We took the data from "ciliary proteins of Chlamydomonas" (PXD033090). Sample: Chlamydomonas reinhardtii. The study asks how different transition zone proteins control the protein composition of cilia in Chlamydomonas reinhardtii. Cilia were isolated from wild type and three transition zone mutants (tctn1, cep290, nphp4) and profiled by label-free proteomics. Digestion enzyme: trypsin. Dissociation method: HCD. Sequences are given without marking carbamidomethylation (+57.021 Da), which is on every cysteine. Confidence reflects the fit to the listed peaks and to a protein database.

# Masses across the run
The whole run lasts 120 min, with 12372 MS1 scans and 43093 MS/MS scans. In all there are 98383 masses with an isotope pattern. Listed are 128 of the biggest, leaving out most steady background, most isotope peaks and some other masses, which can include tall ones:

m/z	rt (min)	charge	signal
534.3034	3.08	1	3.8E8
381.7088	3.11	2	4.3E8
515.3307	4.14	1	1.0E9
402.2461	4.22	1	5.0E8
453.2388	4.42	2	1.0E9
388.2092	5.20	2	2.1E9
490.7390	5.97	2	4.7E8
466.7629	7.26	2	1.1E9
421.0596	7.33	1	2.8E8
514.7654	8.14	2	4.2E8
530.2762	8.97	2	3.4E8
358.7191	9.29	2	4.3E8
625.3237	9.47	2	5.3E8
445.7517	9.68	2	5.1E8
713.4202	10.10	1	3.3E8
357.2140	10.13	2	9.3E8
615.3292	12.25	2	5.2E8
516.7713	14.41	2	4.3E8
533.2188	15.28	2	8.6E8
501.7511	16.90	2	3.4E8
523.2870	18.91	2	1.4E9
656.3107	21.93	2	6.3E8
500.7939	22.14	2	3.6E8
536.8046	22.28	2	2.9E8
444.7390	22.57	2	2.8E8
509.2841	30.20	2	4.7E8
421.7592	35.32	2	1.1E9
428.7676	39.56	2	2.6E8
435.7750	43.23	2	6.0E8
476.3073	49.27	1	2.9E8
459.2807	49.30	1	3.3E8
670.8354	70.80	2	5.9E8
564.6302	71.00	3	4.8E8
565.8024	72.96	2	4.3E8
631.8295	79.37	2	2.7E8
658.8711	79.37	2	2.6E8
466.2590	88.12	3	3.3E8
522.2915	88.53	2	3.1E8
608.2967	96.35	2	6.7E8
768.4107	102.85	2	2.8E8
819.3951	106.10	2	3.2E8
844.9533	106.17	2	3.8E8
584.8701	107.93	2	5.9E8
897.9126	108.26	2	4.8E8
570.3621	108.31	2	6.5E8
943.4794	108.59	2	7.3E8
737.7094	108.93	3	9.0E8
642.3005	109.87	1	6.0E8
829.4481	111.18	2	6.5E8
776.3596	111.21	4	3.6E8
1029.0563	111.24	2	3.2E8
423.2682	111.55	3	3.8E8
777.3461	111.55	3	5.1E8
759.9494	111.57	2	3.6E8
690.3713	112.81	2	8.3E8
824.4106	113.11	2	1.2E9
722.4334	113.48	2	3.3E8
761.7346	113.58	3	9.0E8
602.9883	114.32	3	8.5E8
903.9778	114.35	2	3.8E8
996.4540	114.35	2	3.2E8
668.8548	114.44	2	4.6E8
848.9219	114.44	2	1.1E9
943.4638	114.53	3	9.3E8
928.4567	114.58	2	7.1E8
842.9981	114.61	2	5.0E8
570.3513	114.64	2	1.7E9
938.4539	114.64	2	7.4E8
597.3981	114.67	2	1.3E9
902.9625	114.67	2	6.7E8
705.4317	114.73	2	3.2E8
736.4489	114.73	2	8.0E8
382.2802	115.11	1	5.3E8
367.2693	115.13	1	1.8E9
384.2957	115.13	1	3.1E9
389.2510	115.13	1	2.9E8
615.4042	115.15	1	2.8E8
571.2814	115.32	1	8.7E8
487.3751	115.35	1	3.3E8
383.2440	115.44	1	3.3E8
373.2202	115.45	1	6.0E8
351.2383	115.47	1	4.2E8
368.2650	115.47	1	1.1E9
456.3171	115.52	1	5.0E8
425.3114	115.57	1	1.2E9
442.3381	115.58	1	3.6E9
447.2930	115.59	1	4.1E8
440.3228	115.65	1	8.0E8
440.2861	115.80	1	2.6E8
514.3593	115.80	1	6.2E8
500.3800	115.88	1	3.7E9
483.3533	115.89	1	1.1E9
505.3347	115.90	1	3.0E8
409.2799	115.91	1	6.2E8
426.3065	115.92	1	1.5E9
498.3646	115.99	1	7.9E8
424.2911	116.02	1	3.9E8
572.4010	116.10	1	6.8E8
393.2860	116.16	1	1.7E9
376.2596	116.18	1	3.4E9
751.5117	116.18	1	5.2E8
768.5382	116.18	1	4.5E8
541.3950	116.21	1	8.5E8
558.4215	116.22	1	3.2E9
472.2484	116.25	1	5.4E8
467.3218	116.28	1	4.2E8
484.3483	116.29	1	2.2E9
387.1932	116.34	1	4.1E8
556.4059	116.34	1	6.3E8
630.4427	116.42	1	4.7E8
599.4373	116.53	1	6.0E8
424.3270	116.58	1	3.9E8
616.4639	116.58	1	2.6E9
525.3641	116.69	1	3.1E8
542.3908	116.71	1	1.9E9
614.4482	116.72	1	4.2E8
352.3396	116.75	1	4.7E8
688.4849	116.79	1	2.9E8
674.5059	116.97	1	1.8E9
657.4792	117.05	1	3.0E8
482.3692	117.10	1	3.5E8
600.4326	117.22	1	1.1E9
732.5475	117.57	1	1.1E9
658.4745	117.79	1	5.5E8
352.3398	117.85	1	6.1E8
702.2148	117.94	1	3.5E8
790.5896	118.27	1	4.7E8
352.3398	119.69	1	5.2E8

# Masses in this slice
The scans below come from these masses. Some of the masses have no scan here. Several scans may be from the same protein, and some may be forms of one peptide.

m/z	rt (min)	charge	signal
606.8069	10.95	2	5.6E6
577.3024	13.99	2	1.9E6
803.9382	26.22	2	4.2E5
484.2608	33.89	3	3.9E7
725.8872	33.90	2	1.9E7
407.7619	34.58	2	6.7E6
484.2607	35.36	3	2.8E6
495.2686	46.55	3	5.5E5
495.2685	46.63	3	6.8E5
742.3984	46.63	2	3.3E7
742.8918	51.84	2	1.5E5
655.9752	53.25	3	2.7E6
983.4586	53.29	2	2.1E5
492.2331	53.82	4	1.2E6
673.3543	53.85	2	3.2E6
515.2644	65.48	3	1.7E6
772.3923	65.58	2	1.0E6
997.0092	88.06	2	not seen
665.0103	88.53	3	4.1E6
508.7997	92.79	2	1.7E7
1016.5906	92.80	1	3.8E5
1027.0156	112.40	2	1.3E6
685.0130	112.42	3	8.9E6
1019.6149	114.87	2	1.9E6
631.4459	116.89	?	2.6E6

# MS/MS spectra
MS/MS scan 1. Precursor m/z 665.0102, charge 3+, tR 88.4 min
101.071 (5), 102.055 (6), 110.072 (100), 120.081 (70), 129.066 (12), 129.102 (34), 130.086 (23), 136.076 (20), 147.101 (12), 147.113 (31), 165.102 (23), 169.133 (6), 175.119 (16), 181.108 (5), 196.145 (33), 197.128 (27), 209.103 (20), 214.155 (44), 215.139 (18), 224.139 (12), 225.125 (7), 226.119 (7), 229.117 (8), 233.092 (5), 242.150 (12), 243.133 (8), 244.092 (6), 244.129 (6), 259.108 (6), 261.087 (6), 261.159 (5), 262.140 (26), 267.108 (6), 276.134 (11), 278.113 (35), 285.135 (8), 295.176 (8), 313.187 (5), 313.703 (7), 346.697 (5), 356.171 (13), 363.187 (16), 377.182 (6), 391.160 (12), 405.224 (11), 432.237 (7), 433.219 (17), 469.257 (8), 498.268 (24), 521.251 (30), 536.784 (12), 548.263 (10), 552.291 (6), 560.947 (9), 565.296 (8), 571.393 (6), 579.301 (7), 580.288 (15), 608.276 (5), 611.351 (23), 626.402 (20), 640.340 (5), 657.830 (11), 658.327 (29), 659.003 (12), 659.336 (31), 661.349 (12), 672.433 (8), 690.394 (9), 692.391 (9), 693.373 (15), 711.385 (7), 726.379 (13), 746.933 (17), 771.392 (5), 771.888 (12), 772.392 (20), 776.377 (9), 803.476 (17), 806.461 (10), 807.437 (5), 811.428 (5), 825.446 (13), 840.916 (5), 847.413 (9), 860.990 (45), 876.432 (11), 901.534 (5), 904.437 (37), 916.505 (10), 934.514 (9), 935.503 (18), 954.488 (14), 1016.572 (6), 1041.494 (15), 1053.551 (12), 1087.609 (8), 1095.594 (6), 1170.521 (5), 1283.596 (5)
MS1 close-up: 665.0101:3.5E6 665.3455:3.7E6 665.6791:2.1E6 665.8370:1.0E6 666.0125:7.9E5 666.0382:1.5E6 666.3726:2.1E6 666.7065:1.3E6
Sequence: QIAHFLLEHGADINATDK - 99%
From: Flagellar associated protein (CHLRE_14g614850v5, A0A2K3CXH6)
Peak labels:
  101.071 a1+
  102.055 immonium E
  110.072 immonium H
  120.081 immonium F
  129.066 GA internal
  129.102 y1-H2O+
  130.086 y1-NH3+
  147.113 y1+
  209.103 y4-NH3++
  214.155 a2+
  215.139 LE-CO internal
  224.139 b2-H2O+
  225.125 b2-NH3+
  229.117 DI internal
  242.150 b2+
  243.133 LE internal
  244.092 GAD internal
  244.129 y2-H2O+
  261.159 FL internal
  262.140 y2+
  267.108 EH internal
  285.135 HF internal
  295.176 b3-H2O+
  313.187 b3+
  346.697 b6-H2O++
  356.171 AHF internal
  363.187 y3+
  432.237 b4-H2O+
  433.219 b4-NH3+
  469.257 IAHF internal
  521.251 y10++
  536.784 b9-NH3++
  548.263 y5+
  560.947 y15+++
  565.296 b10-NH3++
  579.301 b5-H2O+
  580.288 b5-NH3+
  657.830 b12-H2O++
  658.327 b12-NH3++
  659.003 p-H2O+++
  659.336 p-NH3+++
  661.349 y6+
  692.391 b6-H2O+
  693.373 b6-NH3+
  771.392 b14-H2O++
  771.888 b14-NH3++
  772.392 y14++
  776.377 y7+
  806.461 b7-NH3+
  840.916 y15++
  847.413 y8+
  876.432 y16++
  904.437 y9+
  934.514 b8-H2O+
  935.503 b8-NH3+
  1041.494 y10+

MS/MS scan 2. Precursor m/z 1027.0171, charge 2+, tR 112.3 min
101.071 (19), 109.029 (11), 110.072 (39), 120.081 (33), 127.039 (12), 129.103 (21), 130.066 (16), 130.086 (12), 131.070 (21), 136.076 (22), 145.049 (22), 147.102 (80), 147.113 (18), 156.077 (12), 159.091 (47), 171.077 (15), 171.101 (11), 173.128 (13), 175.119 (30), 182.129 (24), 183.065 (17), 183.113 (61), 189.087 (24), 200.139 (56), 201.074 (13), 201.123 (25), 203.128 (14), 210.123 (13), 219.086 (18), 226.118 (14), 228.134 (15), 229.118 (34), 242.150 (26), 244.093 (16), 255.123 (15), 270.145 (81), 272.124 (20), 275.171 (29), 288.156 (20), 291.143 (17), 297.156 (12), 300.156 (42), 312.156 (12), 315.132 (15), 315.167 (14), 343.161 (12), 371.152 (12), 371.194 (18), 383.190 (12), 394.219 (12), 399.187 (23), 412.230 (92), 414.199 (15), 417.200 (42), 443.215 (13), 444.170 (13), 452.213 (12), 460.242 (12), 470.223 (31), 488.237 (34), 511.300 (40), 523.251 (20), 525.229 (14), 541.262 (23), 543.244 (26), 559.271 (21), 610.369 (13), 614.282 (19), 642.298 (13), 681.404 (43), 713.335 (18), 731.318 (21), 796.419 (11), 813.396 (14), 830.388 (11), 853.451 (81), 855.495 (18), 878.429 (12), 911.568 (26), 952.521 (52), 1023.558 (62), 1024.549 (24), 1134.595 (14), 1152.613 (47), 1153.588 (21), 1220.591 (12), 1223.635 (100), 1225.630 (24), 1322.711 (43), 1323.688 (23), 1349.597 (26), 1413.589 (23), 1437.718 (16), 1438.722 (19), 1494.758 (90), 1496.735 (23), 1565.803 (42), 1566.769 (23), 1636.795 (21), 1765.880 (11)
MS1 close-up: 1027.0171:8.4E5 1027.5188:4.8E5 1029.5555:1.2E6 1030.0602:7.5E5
Sequence: STVEAAGDVAEAVGDAVVHGAK - 99%
From: Uncharacterized protein (CHLRE_14g632350v5, A0A2K3CYS9)
Peak labels:
  110.072 immonium H
  129.103 y1-H2O+
  130.086 y1-NH3+
  147.113 y1+
  171.077 b2-H2O+
  189.087 b2+
  200.139 y2-H2O+
  201.123 y2-NH3+
  228.134 AVG internal
  229.118 VE internal
  244.093 AGD internal
  270.145 b3-H2O+
  272.124 EAA internal
  275.171 y3+
  288.156 b3+
  300.156 VEA internal
  315.132 AAGD internal
  343.161 AGDV internal
  371.194 VEAA internal
  394.219 y4-H2O+
  399.187 b4-H2O+
  412.230 y4+
  417.200 b4+
  460.242 a5+
  470.223 b5-H2O+
  488.237 b5+
  511.300 y5+
  541.262 b6-H2O+
  559.271 b6+
  610.369 y6+
  681.404 y7+
  731.318 b8+
  830.388 b9+
  853.451 y9+
  952.521 y10+
  1023.558 y11+
  1134.595 y12-H2O+
  1152.613 y12+
  1223.635 y13+
  1322.711 y14+
  1437.718 y15+
  1438.722 y15+ 13C
  1494.758 y16+
  1565.803 y17+
  1765.880 y19+

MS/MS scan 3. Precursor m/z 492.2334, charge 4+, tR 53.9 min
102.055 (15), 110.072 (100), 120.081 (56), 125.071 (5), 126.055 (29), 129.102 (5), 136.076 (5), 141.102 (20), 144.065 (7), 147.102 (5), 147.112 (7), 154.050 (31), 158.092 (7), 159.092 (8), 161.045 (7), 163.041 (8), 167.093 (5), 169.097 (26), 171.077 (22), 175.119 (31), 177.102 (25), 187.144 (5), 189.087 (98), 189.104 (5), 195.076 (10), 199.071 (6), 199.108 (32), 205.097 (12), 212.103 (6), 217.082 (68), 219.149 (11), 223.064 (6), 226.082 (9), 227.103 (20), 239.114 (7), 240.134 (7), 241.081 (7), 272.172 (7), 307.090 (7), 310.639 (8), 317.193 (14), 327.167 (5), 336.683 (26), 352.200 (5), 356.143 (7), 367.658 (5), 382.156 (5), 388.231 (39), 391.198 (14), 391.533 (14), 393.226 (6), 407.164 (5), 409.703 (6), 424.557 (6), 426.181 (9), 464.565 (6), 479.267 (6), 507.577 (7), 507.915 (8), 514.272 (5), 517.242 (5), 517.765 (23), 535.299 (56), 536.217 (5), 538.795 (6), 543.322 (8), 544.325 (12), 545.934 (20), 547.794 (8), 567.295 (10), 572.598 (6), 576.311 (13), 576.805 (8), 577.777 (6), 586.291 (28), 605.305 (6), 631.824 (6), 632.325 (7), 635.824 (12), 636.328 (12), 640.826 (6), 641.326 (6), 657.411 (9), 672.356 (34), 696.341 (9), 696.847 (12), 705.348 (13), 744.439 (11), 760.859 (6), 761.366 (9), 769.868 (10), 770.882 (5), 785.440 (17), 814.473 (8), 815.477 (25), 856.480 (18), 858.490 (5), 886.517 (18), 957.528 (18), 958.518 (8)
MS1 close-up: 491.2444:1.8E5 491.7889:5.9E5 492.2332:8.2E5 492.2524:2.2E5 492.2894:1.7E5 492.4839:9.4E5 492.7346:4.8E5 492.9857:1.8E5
Sequence: SENPEEEGHTALHFAAAR - 99%
From: Flagellar associated protein (CHLRE_14g614850v5, A0A2K3CXH6)
Peak labels:
  102.055 immonium E
  110.072 immonium H
  120.081 immonium F
  158.092 y1-NH3+
  175.119 y1+
  189.087 a2+
  199.071 b2-H2O+
  199.108 PE-CO internal
  212.103 NP internal
  217.082 b2+
  227.103 PE internal
  239.114 HT internal
  317.193 y3+
  336.683 y6++
  356.143 PEE internal
  388.231 y4+
  393.226 y7++
  409.703 y15++++
  479.267 y9++
  535.299 y5+
  538.795 y10-H2O++
  545.934 y15+++
  547.794 y10++
  567.295 y11-H2O++
  576.311 y11++
  631.824 y12-H2O++
  632.325 y12-H2O++ 13C
  640.826 y12++
  641.326 y12++ 13C
  672.356 y6+
  696.341 y13-H2O++
  696.847 y13-H2O++ 13C
  705.348 y13++
  760.859 y14-H2O++
  761.366 y14-NH3++
  769.868 y14++
  785.440 y7+
  856.480 y8+
  957.528 y9+

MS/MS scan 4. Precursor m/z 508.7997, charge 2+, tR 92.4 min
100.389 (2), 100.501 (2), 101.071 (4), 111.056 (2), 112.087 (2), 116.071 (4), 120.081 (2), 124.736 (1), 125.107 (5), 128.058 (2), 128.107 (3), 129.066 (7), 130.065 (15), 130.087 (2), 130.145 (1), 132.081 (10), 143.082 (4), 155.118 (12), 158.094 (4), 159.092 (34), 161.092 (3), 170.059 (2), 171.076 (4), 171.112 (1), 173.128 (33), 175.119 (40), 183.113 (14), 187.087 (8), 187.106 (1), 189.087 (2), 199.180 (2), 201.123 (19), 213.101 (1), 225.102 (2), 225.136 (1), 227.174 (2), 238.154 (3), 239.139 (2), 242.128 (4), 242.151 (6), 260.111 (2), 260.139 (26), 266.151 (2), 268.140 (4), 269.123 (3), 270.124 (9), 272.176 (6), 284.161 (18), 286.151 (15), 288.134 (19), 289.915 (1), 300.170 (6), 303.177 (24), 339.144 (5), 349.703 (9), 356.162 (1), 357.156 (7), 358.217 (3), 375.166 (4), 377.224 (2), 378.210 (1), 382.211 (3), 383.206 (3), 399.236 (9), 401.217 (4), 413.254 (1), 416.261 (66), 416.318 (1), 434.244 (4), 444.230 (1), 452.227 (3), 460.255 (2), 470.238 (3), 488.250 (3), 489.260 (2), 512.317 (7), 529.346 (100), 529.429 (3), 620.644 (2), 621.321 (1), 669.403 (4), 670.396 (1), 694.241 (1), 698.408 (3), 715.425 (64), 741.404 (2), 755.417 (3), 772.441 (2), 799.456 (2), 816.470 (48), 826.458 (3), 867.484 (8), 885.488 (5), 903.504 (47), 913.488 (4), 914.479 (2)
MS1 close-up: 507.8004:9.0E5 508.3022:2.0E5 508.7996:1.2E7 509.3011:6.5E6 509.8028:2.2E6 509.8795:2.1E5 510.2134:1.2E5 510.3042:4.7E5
Sequence: LSTWLLQR - 99%
From: Flagellar associated protein (CHLRE_14g614850v5, A0A2K3CXH6)
Peak labels:
  101.071 immonium Q
  112.087 immonium R-NH3
  158.094 y1-NH3+
  159.092 immonium W
  161.092 ST-CO internal
  171.076 ST-H2O internal
  173.128 a2+
  175.119 y1+
  183.113 b2-H2O+
  189.087 ST internal
  199.180 LL-CO internal
  201.123 b2+
  227.174 LL internal
  242.151 LQ internal
  260.139 TW-CO internal
  270.124 TW-H2O internal
  272.176 WL-CO internal
  284.161 b3-H2O+
  286.151 y2-NH3+
  288.134 TW internal
  300.170 WL internal
  303.177 y2+
  349.703 y5-NH3++
  357.156 STW-H2O internal
  358.217 y5++
  375.166 STW internal
  383.206 TWL-H2O internal
  399.236 y3-NH3+
  401.217 TWL internal
  413.254 WLL internal
  416.261 y3+
  460.255 a4+
  470.238 b4-H2O+
  488.250 b4+
  512.317 y4-NH3+
  529.346 y4+
  715.425 y5+
  816.470 y6+
  885.488 y7-H2O+
  903.504 y7+

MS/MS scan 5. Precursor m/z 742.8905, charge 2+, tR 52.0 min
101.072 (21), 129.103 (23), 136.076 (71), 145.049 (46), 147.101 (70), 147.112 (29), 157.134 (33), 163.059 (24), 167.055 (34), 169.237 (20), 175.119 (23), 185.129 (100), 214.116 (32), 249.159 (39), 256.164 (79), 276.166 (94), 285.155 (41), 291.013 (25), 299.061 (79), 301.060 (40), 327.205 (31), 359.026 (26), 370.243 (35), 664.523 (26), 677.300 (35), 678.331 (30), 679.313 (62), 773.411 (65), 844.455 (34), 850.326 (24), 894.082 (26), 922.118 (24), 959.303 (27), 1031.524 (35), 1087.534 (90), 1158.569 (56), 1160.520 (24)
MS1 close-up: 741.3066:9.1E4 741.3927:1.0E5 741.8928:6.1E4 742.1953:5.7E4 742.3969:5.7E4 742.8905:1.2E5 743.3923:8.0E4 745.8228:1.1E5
Sequence: LAAAAGGEAPTALN(+0.98)TR - 98%
From: Flagellar associated protein (CHLRE_14g614850v5, A0A2K3CXH6)
Peak labels:
  157.134 a2+
  175.119 y1+
  185.129 b2+
  214.116 AAA internal
  256.164 b3+
  276.166 y2+
  285.155 AAAA internal
  327.205 b4+
  773.411 y7+
  844.455 y8+
  1087.534 y11+
  1158.569 y12+

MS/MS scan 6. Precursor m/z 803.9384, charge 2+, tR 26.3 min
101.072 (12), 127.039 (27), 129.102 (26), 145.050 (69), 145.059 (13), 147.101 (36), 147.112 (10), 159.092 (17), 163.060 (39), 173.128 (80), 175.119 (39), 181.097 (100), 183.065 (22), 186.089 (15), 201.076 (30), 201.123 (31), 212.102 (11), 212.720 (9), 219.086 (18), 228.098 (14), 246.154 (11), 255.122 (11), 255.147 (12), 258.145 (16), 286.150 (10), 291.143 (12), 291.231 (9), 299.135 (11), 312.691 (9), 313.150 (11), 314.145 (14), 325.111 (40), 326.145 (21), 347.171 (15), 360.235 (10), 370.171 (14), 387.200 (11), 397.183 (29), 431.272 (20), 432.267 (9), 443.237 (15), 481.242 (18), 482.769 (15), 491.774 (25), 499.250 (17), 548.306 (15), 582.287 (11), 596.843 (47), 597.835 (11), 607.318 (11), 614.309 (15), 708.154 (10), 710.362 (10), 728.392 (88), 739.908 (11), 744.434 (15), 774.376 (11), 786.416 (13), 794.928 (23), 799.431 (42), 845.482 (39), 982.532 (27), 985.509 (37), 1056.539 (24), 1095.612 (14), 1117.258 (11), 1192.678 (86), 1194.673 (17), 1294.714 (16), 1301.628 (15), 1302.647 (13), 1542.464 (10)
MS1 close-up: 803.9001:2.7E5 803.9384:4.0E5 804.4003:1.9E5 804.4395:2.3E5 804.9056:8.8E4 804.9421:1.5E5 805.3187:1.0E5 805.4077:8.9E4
Sequence: GAGGATPLHTALEAGKR - 99%
From: Flagellar associated protein (CHLRE_14g614850v5, A0A2K3CXH6)
Peak labels:
  101.072 a2+
  175.119 y1+
  186.089 b3+
  286.150 a5+
  314.145 b5+
  360.235 y3+
  397.183 b6-H2O+
  431.272 y4+
  482.769 y9-H2O++
  491.774 y9++
  596.843 y11++
  607.318 b8-H2O+
  739.908 y15++
  744.434 y7+
  794.928 p-H2O++
  845.482 y8+
  982.532 y9+
  1095.612 y10+
  1192.678 y11+

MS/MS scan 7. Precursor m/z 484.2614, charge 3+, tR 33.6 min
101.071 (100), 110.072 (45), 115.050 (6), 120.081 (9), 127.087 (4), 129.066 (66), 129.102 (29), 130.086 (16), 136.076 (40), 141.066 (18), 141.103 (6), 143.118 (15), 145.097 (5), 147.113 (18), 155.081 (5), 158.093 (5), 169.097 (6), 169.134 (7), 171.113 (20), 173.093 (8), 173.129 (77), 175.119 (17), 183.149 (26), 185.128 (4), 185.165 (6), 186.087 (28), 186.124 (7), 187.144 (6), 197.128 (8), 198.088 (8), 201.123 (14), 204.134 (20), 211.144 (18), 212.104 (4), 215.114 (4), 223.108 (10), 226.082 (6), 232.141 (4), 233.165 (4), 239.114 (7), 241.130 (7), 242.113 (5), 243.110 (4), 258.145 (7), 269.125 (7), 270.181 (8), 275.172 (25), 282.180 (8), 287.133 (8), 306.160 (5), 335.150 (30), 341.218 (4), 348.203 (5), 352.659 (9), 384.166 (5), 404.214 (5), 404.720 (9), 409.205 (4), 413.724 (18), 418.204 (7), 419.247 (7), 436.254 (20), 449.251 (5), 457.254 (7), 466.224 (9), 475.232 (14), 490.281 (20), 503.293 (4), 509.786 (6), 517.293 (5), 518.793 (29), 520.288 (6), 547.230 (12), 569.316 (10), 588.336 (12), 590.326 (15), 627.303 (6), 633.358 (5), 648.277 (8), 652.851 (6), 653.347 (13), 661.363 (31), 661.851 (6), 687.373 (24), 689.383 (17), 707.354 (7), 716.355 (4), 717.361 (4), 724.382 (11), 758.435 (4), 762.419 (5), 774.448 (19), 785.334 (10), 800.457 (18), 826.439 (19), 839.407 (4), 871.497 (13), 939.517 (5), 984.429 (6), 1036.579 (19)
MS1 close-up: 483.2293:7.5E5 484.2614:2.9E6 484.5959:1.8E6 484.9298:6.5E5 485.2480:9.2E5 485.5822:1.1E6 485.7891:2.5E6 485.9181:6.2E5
Against scan 6, the neutral mass is about 156.10 Da lighter. Recurring here: that scan's b3+. Moved by the same mass: that scan's y3+ to 204.134 (y2+ here), y4+ to 275.172 (y3+ here), y7+ to 588.336 (y6+ here), y8+ to 689.383 (y7+ here), y9+ to 826.439 (y8+ here).
Sequence: GAGGATPLHTALEAGK - 99%
From: Flagellar associated protein (CHLRE_14g614850v5, A0A2K3CXH6)
Peak labels:
  101.071 a2+
  110.072 immonium H
  129.066 b2+
  129.102 y1-H2O+
  130.086 y1-NH3+
  147.113 y1+
  158.093 a3+
  186.087 b3+
  186.124 y2-H2O+
  204.134 y2+
  215.114 a4+
  243.110 b4+
  258.145 y3-NH3+
  275.172 y3+
  287.133 GGAT internal
  348.203 PLH internal
  404.214 y4+
  404.720 y8-H2O++
  413.724 y8++
  449.251 TPLH internal
  509.786 y10-H2O++
  517.293 y5+
  518.793 y10++
  520.288 PLHTA internal
  569.316 y11++
  588.336 y6+
  652.851 y14-H2O++
  653.347 y14-NH3++
  661.851 y14++
  689.383 y7+
  826.439 y8+
  1036.579 y10+

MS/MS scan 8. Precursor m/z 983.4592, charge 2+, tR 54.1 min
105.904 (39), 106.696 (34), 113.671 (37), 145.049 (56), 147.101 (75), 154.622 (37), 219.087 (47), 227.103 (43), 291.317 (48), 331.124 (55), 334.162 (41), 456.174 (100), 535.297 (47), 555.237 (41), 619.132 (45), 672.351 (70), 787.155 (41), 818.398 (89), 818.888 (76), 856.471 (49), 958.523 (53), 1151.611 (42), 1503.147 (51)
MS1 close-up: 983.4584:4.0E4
Same neutral mass as scan 3, in a different charge state and at about the same time. Recurring here: that scan's y5+, y6+ and y8+.
Sequence: SENPEEEGHTALHFAAAR - 90%
From: Flagellar associated protein (CHLRE_14g614850v5, A0A2K3CXH6)
Peak labels:
  331.124 b3+
  535.297 y5+
  672.351 y6+
  818.398 y15++
  856.471 y8+
  1151.611 y11+

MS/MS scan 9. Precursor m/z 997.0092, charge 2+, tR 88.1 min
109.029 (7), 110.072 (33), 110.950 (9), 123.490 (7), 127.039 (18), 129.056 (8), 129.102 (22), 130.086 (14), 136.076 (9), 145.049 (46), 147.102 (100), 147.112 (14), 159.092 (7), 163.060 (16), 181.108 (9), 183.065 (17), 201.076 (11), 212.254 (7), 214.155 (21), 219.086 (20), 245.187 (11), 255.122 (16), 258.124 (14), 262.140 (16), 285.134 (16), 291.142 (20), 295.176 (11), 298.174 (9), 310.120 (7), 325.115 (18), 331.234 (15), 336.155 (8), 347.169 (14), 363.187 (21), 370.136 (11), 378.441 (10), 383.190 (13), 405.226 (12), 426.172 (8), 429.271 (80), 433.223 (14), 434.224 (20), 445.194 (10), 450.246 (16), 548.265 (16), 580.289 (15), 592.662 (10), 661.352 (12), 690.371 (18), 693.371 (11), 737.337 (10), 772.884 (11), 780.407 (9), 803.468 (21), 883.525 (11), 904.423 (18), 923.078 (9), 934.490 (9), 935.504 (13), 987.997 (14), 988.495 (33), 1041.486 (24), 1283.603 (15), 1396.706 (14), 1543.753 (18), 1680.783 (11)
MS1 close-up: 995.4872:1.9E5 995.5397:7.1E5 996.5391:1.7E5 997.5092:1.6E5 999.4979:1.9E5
The same neutral mass as scan 1, at another charge and at about the same time. Recurring here: that scan's y1+, y2+, y3+, y5+, y6+, y9+ and y10+.
Sequence: QIAHFLLEHGADINATDK - 99%
From: Flagellar associated protein (CHLRE_14g614850v5, A0A2K3CXH6)
Peak labels:
  110.072 immonium H
  129.102 y1-H2O+
  130.086 y1-NH3+
  147.112 y1+
  214.155 a2+
  262.140 y2+
  295.176 b3-H2O+
  363.187 y3+
  433.223 b4-NH3+
  434.224 y4+
  450.246 b4+
  548.265 y5+
  580.289 b5-NH3+
  661.352 y6+
  693.371 b6-NH3+
  780.407 b14++
  904.423 y9+
  935.504 b8-NH3+
  987.997 p-H2O++
  988.495 p-NH3++
  1041.486 y10+
  1283.603 y12+
  1396.706 y13+
  1543.753 y14+

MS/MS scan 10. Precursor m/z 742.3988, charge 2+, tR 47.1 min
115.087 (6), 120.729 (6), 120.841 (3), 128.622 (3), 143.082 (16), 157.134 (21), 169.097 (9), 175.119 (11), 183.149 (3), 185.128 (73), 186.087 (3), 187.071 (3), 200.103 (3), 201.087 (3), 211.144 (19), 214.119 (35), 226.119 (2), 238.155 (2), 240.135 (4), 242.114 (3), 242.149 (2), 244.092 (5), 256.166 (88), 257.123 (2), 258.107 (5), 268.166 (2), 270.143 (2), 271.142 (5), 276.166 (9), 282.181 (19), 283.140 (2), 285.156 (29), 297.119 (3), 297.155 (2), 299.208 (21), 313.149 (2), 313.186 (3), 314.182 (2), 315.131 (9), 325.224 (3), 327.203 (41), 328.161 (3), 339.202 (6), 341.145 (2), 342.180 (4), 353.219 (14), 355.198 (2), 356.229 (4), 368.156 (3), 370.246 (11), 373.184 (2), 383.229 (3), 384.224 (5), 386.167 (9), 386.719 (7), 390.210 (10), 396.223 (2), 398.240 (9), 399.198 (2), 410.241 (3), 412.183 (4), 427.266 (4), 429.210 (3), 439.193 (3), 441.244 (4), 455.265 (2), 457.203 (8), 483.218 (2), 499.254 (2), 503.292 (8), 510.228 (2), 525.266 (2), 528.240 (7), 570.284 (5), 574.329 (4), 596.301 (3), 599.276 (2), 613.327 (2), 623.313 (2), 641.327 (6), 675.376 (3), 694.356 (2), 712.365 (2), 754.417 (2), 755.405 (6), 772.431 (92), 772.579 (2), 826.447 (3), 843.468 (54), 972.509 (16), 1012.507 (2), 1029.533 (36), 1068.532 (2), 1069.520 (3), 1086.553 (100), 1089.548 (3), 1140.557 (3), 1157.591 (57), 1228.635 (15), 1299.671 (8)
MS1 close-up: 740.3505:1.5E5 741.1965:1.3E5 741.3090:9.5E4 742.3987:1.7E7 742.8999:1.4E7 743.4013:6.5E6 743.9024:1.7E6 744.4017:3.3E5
Compared with scan 5, this peptide measures about 0.98 Da lighter. Recurring here: that scan's b2+, b3+, b4+, y1+ and y2+. Moved by the same mass: scan 5's y7+ to 772.431, y8+ to 843.468, y11+ to 1086.553, y12+ to 1157.591.
Sequence: LAAAAGGEAPTALNTR - 99%
From: Flagellar associated protein (CHLRE_14g614850v5, A0A2K3CXH6)
Peak labels:
  115.087 AA-CO internal
  143.082 AA internal
  157.134 a2+
  169.097 AP internal
  175.119 y1+
  185.128 b2+
  186.087 AGG internal
  187.071 GE internal
  200.103 AAG internal
  201.087 EA internal
  214.119 AAA internal
  238.155 b3-H2O+
  244.092 GGE internal
  256.166 b3+
  257.123 AAGG internal
  258.107 GEA internal
  270.143 APT internal
  271.142 AAAG internal
  276.166 y2+
  285.156 AAAA internal
  299.208 a4+
  315.131 AGGE internal
  327.203 b4+
  370.246 a5+
  373.184 y3-NH3+
  383.229 PTAL internal
  390.210 y3+
  398.240 b5+
  427.266 a6+
  455.265 b6+
  503.292 y4+
  574.329 y5+
  613.327 a8+
  623.313 b8-H2O+
  641.327 b8+
  675.376 y6+
  694.356 b9-H2O+
  712.365 b9+
  754.417 y7-H2O+
  755.405 y7-NH3+
  772.431 y7+
  826.447 y8-NH3+
  843.468 y8+
  972.509 y9+
  1012.507 y10-NH3+
  1029.533 y10+
  1069.520 y11-NH3+
  1086.553 y11+
  1140.557 y12-NH3+
  1157.591 y12+
  1228.635 y13+
  1299.671 y14+

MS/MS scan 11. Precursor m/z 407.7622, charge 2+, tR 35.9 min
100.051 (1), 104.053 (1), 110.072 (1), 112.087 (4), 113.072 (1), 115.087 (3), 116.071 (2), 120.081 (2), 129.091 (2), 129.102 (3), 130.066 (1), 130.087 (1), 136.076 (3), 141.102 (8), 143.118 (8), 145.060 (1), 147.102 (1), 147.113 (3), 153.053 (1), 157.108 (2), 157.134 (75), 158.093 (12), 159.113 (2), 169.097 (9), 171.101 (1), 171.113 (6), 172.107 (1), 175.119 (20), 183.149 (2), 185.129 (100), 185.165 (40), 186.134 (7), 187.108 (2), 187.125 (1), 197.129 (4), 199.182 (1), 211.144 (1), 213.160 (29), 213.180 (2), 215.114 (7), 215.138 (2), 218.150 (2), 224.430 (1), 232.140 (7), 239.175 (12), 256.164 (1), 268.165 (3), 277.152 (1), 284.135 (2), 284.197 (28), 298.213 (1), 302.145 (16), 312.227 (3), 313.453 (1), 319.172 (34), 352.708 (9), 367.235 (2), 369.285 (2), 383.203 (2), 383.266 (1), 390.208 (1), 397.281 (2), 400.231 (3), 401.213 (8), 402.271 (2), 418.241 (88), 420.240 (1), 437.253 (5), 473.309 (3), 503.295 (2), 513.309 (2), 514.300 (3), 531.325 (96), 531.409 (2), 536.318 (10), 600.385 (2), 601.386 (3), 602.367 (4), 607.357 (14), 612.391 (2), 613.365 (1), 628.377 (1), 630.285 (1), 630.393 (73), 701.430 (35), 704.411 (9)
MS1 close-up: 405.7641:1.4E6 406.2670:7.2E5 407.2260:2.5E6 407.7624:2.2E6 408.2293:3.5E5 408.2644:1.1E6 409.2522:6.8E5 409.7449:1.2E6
Sequence: LAVLVSGR - 99%
From: Flagellar associated protein (CHLRE_14g614850v5, A0A2K3CXH6)
Peak labels:
  112.087 immonium R-NH3
  143.118 AV-CO internal
  145.060 SG internal
  157.108 y1-H2O+
  157.134 a2+
  158.093 y1-NH3+
  159.113 VS-CO internal
  169.097 VS-H2O internal
  171.113 AV internal
  175.119 y1+
  185.129 b2+
  185.165 VL-CO internal
  186.134 b2+ 13C
  187.108 VS internal
  213.160 VL internal
  215.114 y2-NH3+
  232.140 y2+
  284.197 b3+
  302.145 y3-NH3+
  312.227 VLV internal
  319.172 y3+
  369.285 a4+
  383.266 AVLV internal
  397.281 b4+
  400.231 y4-H2O+
  401.213 y4-NH3+
  418.241 y4+
  513.309 y5-H2O+
  514.300 y5-NH3+
  531.325 y5+
  613.365 y6-NH3+
  630.393 y6+
  701.430 y7+

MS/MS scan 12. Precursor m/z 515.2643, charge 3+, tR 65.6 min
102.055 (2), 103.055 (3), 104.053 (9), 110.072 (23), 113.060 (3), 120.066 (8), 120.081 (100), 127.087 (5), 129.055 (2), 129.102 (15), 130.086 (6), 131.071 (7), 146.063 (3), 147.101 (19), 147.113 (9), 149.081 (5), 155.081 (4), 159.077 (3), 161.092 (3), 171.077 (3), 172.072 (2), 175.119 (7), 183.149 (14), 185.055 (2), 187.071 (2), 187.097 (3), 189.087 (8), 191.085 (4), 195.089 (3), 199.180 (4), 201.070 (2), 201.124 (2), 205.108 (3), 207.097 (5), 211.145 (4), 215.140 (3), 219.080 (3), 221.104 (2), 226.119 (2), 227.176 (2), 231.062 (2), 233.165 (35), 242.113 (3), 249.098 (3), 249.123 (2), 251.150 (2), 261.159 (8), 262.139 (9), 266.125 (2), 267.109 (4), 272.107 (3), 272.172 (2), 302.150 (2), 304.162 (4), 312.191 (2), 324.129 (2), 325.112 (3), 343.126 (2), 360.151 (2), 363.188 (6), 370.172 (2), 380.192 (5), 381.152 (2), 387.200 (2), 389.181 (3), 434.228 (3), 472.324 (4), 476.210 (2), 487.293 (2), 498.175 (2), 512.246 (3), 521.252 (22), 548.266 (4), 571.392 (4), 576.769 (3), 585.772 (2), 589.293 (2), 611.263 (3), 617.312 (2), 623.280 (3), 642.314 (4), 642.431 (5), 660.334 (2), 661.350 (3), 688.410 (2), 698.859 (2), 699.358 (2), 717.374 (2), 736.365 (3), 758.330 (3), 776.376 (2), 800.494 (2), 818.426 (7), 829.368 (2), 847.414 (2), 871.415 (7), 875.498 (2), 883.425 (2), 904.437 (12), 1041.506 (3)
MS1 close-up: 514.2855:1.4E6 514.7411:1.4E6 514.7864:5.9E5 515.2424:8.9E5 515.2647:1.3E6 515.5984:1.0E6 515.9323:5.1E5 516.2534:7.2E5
Relative to scan 9, this peptide measures about 449.23 Da lighter. Shared peaks include that scan's y1+, y2+, y3+, y4+, y5+, y6+, y9+ and y10+.
Sequence: FLLEHGADINATDK - 99%
From: Flagellar associated protein (CHLRE_14g614850v5, A0A2K3CXH6)
Peak labels:
  102.055 immonium E
  110.072 immonium H
  120.081 immonium F
  129.102 y1-H2O+
  130.086 y1-NH3+
  147.113 y1+
  159.077 AD-CO internal
  187.071 AD internal
  195.089 HG internal
  199.180 LL-CO internal
  227.176 LL internal
  233.165 a2+
  249.098 EH-H2O internal
  261.159 b2+
  262.139 y2+
  266.125 y5-NH3++
  267.109 EH internal
  324.129 EHG internal
  363.188 y3+
  380.192 LEH internal
  381.152 HGAD internal
  434.228 y4+
  512.246 y10-H2O++
  521.252 y10++
  548.266 y5+
  576.769 y11-H2O++
  585.772 y11++
  642.314 y12++
  661.350 y6+
  698.859 y13++
  699.358 y13++ 13C
  776.376 y7+
  847.414 y8+
  883.425 b8+
  904.437 y9+
  1041.506 y10+

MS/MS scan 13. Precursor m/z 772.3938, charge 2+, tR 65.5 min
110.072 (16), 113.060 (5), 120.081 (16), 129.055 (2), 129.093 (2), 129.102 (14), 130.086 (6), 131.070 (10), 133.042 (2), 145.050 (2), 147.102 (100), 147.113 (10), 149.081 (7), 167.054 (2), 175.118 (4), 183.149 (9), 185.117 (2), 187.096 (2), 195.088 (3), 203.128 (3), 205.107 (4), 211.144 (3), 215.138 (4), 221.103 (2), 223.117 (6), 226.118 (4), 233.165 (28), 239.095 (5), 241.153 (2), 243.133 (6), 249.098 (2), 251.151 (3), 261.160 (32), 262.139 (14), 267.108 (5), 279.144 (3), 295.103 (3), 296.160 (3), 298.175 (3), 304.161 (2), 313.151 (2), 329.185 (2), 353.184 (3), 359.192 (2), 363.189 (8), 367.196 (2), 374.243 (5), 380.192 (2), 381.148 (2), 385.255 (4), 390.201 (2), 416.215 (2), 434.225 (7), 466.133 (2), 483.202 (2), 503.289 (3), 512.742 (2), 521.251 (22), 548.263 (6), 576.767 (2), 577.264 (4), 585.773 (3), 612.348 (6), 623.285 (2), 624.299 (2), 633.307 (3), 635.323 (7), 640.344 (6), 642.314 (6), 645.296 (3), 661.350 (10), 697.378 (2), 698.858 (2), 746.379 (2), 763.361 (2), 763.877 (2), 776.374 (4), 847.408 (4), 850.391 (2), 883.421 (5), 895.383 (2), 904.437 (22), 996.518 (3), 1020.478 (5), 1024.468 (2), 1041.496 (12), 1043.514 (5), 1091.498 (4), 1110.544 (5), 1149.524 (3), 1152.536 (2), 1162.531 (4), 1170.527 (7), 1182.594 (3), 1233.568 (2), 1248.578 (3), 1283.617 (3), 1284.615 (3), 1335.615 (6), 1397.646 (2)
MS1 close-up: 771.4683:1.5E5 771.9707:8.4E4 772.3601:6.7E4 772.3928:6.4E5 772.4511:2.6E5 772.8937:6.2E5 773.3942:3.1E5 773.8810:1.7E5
The same neutral mass as scan 12, at another charge and at about the same time. The peaks in common include scan 12's y7+, y8+, y9+, y10+, y10++, y11++, y12++ and y13++.
Sequence: FLLEHGADINATDK - 99%
From: Flagellar associated protein (CHLRE_14g614850v5, A0A2K3CXH6)
Peak labels:
  110.072 immonium H
  120.081 immonium F
  129.102 y1-H2O+
  130.086 y1-NH3+
  147.113 y1+
  195.088 HG internal
  215.138 LE-CO internal
  233.165 a2+
  243.133 LE internal
  249.098 EH-H2O internal
  261.160 b2+
  262.139 y2+
  267.108 EH internal
  363.189 y3+
  374.243 b3+
  380.192 LEH internal
  381.148 HGAD internal
  416.215 y4-H2O+
  434.225 y4+
  503.289 b4+
  512.742 y10-NH3++
  521.251 y10++
  548.263 y5+
  576.767 y11-H2O++
  577.264 y11-NH3++
  585.773 y11++
  612.348 a5+
  633.307 b12-NH3++
  640.344 b5+
  642.314 y12++
  661.350 y6+
  697.378 b6+
  698.858 y13++
  763.877 p-NH3++
  776.374 y7+
  847.408 y8+
  883.421 b8+
  904.437 y9+
  996.518 b9+
  1024.468 y10-NH3+
  1041.496 y10+
  1110.544 b10+
  1152.536 y11-H2O+
  1170.527 y11+
  1283.617 y12+
  1284.615 y12+ 13C
  1397.646 b13+

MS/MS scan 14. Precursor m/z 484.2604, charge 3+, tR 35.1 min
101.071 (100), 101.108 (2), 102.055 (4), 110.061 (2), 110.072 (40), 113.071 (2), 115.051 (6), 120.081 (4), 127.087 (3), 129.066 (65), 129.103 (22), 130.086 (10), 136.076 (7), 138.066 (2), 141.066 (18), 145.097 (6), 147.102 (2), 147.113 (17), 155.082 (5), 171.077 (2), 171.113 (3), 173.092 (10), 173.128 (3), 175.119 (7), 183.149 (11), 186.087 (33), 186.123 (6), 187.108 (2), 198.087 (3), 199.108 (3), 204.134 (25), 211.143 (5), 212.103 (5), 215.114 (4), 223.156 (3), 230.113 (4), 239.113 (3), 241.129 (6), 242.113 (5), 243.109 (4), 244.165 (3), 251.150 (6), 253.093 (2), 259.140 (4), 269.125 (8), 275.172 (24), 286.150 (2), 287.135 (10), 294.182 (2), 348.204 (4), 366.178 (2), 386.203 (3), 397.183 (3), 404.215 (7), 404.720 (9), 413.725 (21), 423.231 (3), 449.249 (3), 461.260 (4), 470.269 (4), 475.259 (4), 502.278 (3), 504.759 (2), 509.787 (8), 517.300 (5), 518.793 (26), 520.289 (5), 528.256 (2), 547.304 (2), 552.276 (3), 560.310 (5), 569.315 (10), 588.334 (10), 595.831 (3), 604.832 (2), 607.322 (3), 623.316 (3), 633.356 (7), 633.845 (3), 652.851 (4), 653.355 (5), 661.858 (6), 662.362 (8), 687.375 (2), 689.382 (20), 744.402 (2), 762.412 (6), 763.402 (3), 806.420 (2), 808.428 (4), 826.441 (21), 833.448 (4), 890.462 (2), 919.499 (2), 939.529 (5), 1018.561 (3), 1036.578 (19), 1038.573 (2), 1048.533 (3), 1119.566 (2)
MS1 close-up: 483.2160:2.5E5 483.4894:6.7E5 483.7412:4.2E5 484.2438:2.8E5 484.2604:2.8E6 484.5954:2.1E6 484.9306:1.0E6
Same precursor as scan 7, but 2 min later. Recurring here: that scan's y6+, y7+, y8+, y8++, y10+, y10++, y11++ and y14++.
Sequence: GAGGATPLHTALEAGK - 99%
From: Flagellar associated protein (CHLRE_14g614850v5, A0A2K3CXH6)
Peak labels:
  101.071 a2+
  101.108 immonium K
  102.055 immonium E
  110.072 immonium H
  115.051 GG internal
  129.066 b2+
  129.103 y1-H2O+
  130.086 y1-NH3+
  145.097 AT-CO internal
  147.113 y1+
  155.082 AT-H2O internal
  171.113 TP-CO internal
  173.092 AT internal
  183.149 PL-CO internal
  186.087 b3+
  186.123 y2-H2O+
  187.108 y2-NH3+
  199.108 TP internal
  204.134 y2+
  211.143 PL internal
  212.103 GAT-H2O internal
  215.114 a4+
  223.156 LH-CO internal
  230.113 GAT internal
  239.113 HT internal
  243.109 b4+
  251.150 LH internal
  275.172 y3+
  287.135 GGAT internal
  348.204 PLH internal
  386.203 y4-H2O+
  397.183 b6-H2O+
  404.215 y4+
  404.720 y8-H2O++
  413.725 y8++
  449.249 TPLH internal
  461.260 y9-H2O++
  470.269 y9++
  509.787 y10-H2O++
  517.300 y5+
  518.793 y10++
  520.289 PLHTA internal
  560.310 y11-H2O++
  569.315 y11++
  588.334 y6+
  595.831 y12-H2O++
  604.832 y12++
  607.322 b8-H2O+
  652.851 y14-H2O++
  653.355 y14-H2O++ 13C
  661.858 y14++
  662.362 y14++ 13C
  689.382 y7+
  808.428 y8-H2O+
  826.441 y8+
  939.529 y9+
  1018.561 y10-H2O+
  1036.578 y10+

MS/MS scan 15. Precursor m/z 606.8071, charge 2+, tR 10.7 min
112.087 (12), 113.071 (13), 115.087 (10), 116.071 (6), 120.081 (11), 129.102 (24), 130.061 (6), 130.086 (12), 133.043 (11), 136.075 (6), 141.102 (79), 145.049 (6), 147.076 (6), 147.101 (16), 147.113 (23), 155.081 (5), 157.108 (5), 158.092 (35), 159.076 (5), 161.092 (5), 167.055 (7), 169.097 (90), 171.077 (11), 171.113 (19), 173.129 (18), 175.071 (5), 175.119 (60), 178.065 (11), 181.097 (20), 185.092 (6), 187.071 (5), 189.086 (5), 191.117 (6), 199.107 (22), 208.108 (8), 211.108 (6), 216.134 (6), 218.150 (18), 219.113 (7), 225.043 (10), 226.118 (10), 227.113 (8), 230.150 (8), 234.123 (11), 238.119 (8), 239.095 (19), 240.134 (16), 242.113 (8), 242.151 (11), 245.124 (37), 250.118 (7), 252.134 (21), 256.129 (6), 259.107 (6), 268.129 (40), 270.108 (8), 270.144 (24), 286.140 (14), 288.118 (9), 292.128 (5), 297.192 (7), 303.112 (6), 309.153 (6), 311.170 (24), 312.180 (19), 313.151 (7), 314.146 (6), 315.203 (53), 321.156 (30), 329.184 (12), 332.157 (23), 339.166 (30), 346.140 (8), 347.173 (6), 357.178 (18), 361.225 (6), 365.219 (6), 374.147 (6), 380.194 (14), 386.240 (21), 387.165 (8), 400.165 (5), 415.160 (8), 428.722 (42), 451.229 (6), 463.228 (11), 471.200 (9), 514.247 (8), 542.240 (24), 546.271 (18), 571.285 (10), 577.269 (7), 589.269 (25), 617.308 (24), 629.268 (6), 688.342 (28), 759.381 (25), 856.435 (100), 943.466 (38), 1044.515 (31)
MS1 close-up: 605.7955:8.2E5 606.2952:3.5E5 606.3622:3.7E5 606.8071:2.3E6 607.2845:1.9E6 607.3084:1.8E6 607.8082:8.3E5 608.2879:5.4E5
Sequence: APTSPAAACAPAK - 99%
From: Uncharacterized protein (CHLRE_14g632350v5, A0A2K3CYS9)
Peak labels:
  129.102 y1-H2O+
  130.086 y1-NH3+
  133.043 immonium C(cam)
  141.102 a2+
  147.113 y1+
  161.092 TS-CO internal
  169.097 b2+
  171.077 TS-H2O internal
  171.113 PT-CO internal
  181.097 PT-H2O internal
  185.092 SP internal
  189.086 TS internal
  199.107 PT internal
  218.150 y2+
  238.119 SPA-H2O internal
  240.134 PAA internal
  242.151 a3+
  252.134 b3-H2O+
  256.129 SPA internal
  268.129 PTS-H2O internal
  270.144 b3+
  286.140 PTS internal
  297.192 y3-H2O+
  303.112 AAC internal
  311.170 PAAA internal
  315.203 y3+
  329.184 a4+
  339.166 b4-H2O+
  357.178 b4+
  374.147 AAAC internal
  380.194 y8++
  386.240 y4+
  400.165 ACAP internal
  428.722 y9++
  463.228 y10-H2O++
  471.200 PAAAC internal
  514.247 y11-NH3++
  542.240 PAAACA internal
  546.271 y5+
  571.285 y12++
  617.308 y6+
  688.342 y7+
  759.381 y8+
  856.435 y9+
  943.466 y10+
  1044.515 y11+

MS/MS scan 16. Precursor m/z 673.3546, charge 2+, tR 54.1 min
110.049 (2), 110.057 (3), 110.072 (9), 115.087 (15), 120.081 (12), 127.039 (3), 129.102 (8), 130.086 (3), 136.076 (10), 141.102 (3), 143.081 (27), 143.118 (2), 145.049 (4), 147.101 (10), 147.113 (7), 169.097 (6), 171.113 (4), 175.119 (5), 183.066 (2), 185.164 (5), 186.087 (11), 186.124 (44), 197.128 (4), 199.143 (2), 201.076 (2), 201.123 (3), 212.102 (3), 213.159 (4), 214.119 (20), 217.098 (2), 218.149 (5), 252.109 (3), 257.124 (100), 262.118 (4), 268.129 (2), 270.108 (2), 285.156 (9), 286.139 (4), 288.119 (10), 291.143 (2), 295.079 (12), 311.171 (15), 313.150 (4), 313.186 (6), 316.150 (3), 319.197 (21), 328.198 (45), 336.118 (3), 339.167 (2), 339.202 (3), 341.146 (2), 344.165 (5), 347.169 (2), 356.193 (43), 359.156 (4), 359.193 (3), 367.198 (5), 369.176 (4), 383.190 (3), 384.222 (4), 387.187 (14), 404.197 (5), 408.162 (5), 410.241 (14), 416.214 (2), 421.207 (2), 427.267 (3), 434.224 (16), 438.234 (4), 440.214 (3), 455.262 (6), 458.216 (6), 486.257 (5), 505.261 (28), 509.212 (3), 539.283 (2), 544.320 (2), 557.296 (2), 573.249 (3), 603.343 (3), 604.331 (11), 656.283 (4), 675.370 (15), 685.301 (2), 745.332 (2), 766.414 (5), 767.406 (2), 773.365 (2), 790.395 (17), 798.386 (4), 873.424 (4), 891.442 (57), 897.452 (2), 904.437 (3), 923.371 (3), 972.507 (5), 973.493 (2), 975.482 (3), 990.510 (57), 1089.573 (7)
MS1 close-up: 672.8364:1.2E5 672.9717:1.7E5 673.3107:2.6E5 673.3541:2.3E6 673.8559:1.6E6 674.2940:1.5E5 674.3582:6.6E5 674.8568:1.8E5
Sequence: AANVVTDAVADTAK - 99%
From: Uncharacterized protein (CHLRE_14g632350v5, A0A2K3CYS9)
Peak labels:
  115.087 a2+
  129.102 y1-H2O+
  130.086 y1-NH3+
  143.081 b2+
  143.118 AV-CO internal
  147.113 y1+
  171.113 AV internal
  186.087 AN internal
  186.124 NV-CO internal
  199.143 VV internal
  201.123 y2-NH3+
  214.119 NV internal
  218.149 y2+
  257.124 b3+
  270.108 TDA-H2O internal
  285.156 ANV internal
  286.139 DAV internal
  288.119 TDA internal
  313.186 NVV internal
  316.150 VTD internal
  319.197 y3+
  328.198 a4+
  339.167 b4-NH3+
  356.193 b4+
  359.156 ADTA internal
  384.222 ANVV internal
  387.187 y8-NH3++
  416.214 y4-H2O+
  427.267 a5+
  434.224 y4+
  438.234 b5-NH3+
  455.262 b5+
  505.261 y5+
  539.283 b6-NH3+
  604.331 y6+
  675.370 y7+
  773.365 y8-NH3+
  790.395 y8+
  873.424 y9-H2O+
  891.442 y9+
  972.507 y10-H2O+
  990.510 y10+
  1089.573 y11+

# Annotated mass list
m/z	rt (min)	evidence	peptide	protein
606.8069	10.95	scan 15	APTSPAAACAPAK	Uncharacterized protein (A0A2K3CYS9)
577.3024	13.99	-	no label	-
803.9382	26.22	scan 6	GAGGATPLHTALEAGKR	Flagellar associated protein (A0A2K3CXH6)
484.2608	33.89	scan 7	GAGGATPLHTALEAGK	Flagellar associated protein (A0A2K3CXH6)
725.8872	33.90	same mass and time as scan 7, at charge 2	GAGGATPLHTALEAGK	Flagellar associated protein (A0A2K3CXH6)
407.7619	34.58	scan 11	LAVLVSGR	Flagellar associated protein (A0A2K3CXH6)
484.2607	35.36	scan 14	GAGGATPLHTALEAGK	Flagellar associated protein (A0A2K3CXH6)
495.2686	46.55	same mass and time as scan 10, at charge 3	LAAAAGGEAPTALNTR	Flagellar associated protein (A0A2K3CXH6)
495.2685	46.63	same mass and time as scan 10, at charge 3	LAAAAGGEAPTALNTR	Flagellar associated protein (A0A2K3CXH6)
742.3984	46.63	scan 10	LAAAAGGEAPTALNTR	Flagellar associated protein (A0A2K3CXH6)
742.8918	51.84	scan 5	LAAAAGGEAPTALN(+0.98)TR	Flagellar associated protein (A0A2K3CXH6)
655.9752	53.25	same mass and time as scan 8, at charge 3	SENPEEEGHTALHFAAAR	Flagellar associated protein (A0A2K3CXH6)
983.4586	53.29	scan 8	SENPEEEGHTALHFAAAR	Flagellar associated protein (A0A2K3CXH6)
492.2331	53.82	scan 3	SENPEEEGHTALHFAAAR	Flagellar associated protein (A0A2K3CXH6)
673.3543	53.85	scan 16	AANVVTDAVADTAK	Uncharacterized protein (A0A2K3CYS9)
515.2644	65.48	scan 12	FLLEHGADINATDK	Flagellar associated protein (A0A2K3CXH6)
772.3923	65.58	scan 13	FLLEHGADINATDK	Flagellar associated protein (A0A2K3CXH6)
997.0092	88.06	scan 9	QIAHFLLEHGADINATDK	Flagellar associated protein (A0A2K3CXH6)
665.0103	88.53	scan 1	QIAHFLLEHGADINATDK	Flagellar associated protein (A0A2K3CXH6)
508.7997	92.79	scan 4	LSTWLLQR	Flagellar associated protein (A0A2K3CXH6)
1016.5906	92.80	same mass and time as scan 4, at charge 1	LSTWLLQR	Flagellar associated protein (A0A2K3CXH6)
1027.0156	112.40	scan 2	STVEAAGDVAEAVGDAVVHGAK	Uncharacterized protein (A0A2K3CYS9)
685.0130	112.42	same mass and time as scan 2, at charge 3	STVEAAGDVAEAVGDAVVHGAK	Uncharacterized protein (A0A2K3CYS9)
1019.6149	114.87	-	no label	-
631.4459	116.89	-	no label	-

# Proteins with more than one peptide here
- Scans 1, 3, 4, 5, 6, 7, 8, 9, 10, 11, 12, 13 and 14: 8 peptides of Flagellar associated protein (CHLRE_14g614850v5, A0A2K3CXH6). These scans cover residues 65-82, 102-136, 143-150, 153-160 and 193-208 of its 2057 residues.
- Scans 2, 15 and 16: 3 peptides of Uncharacterized protein (CHLRE_14g632350v5, A0A2K3CYS9). These scans cover residues 18-30, 129-142 and 238-259 of its 394 residues.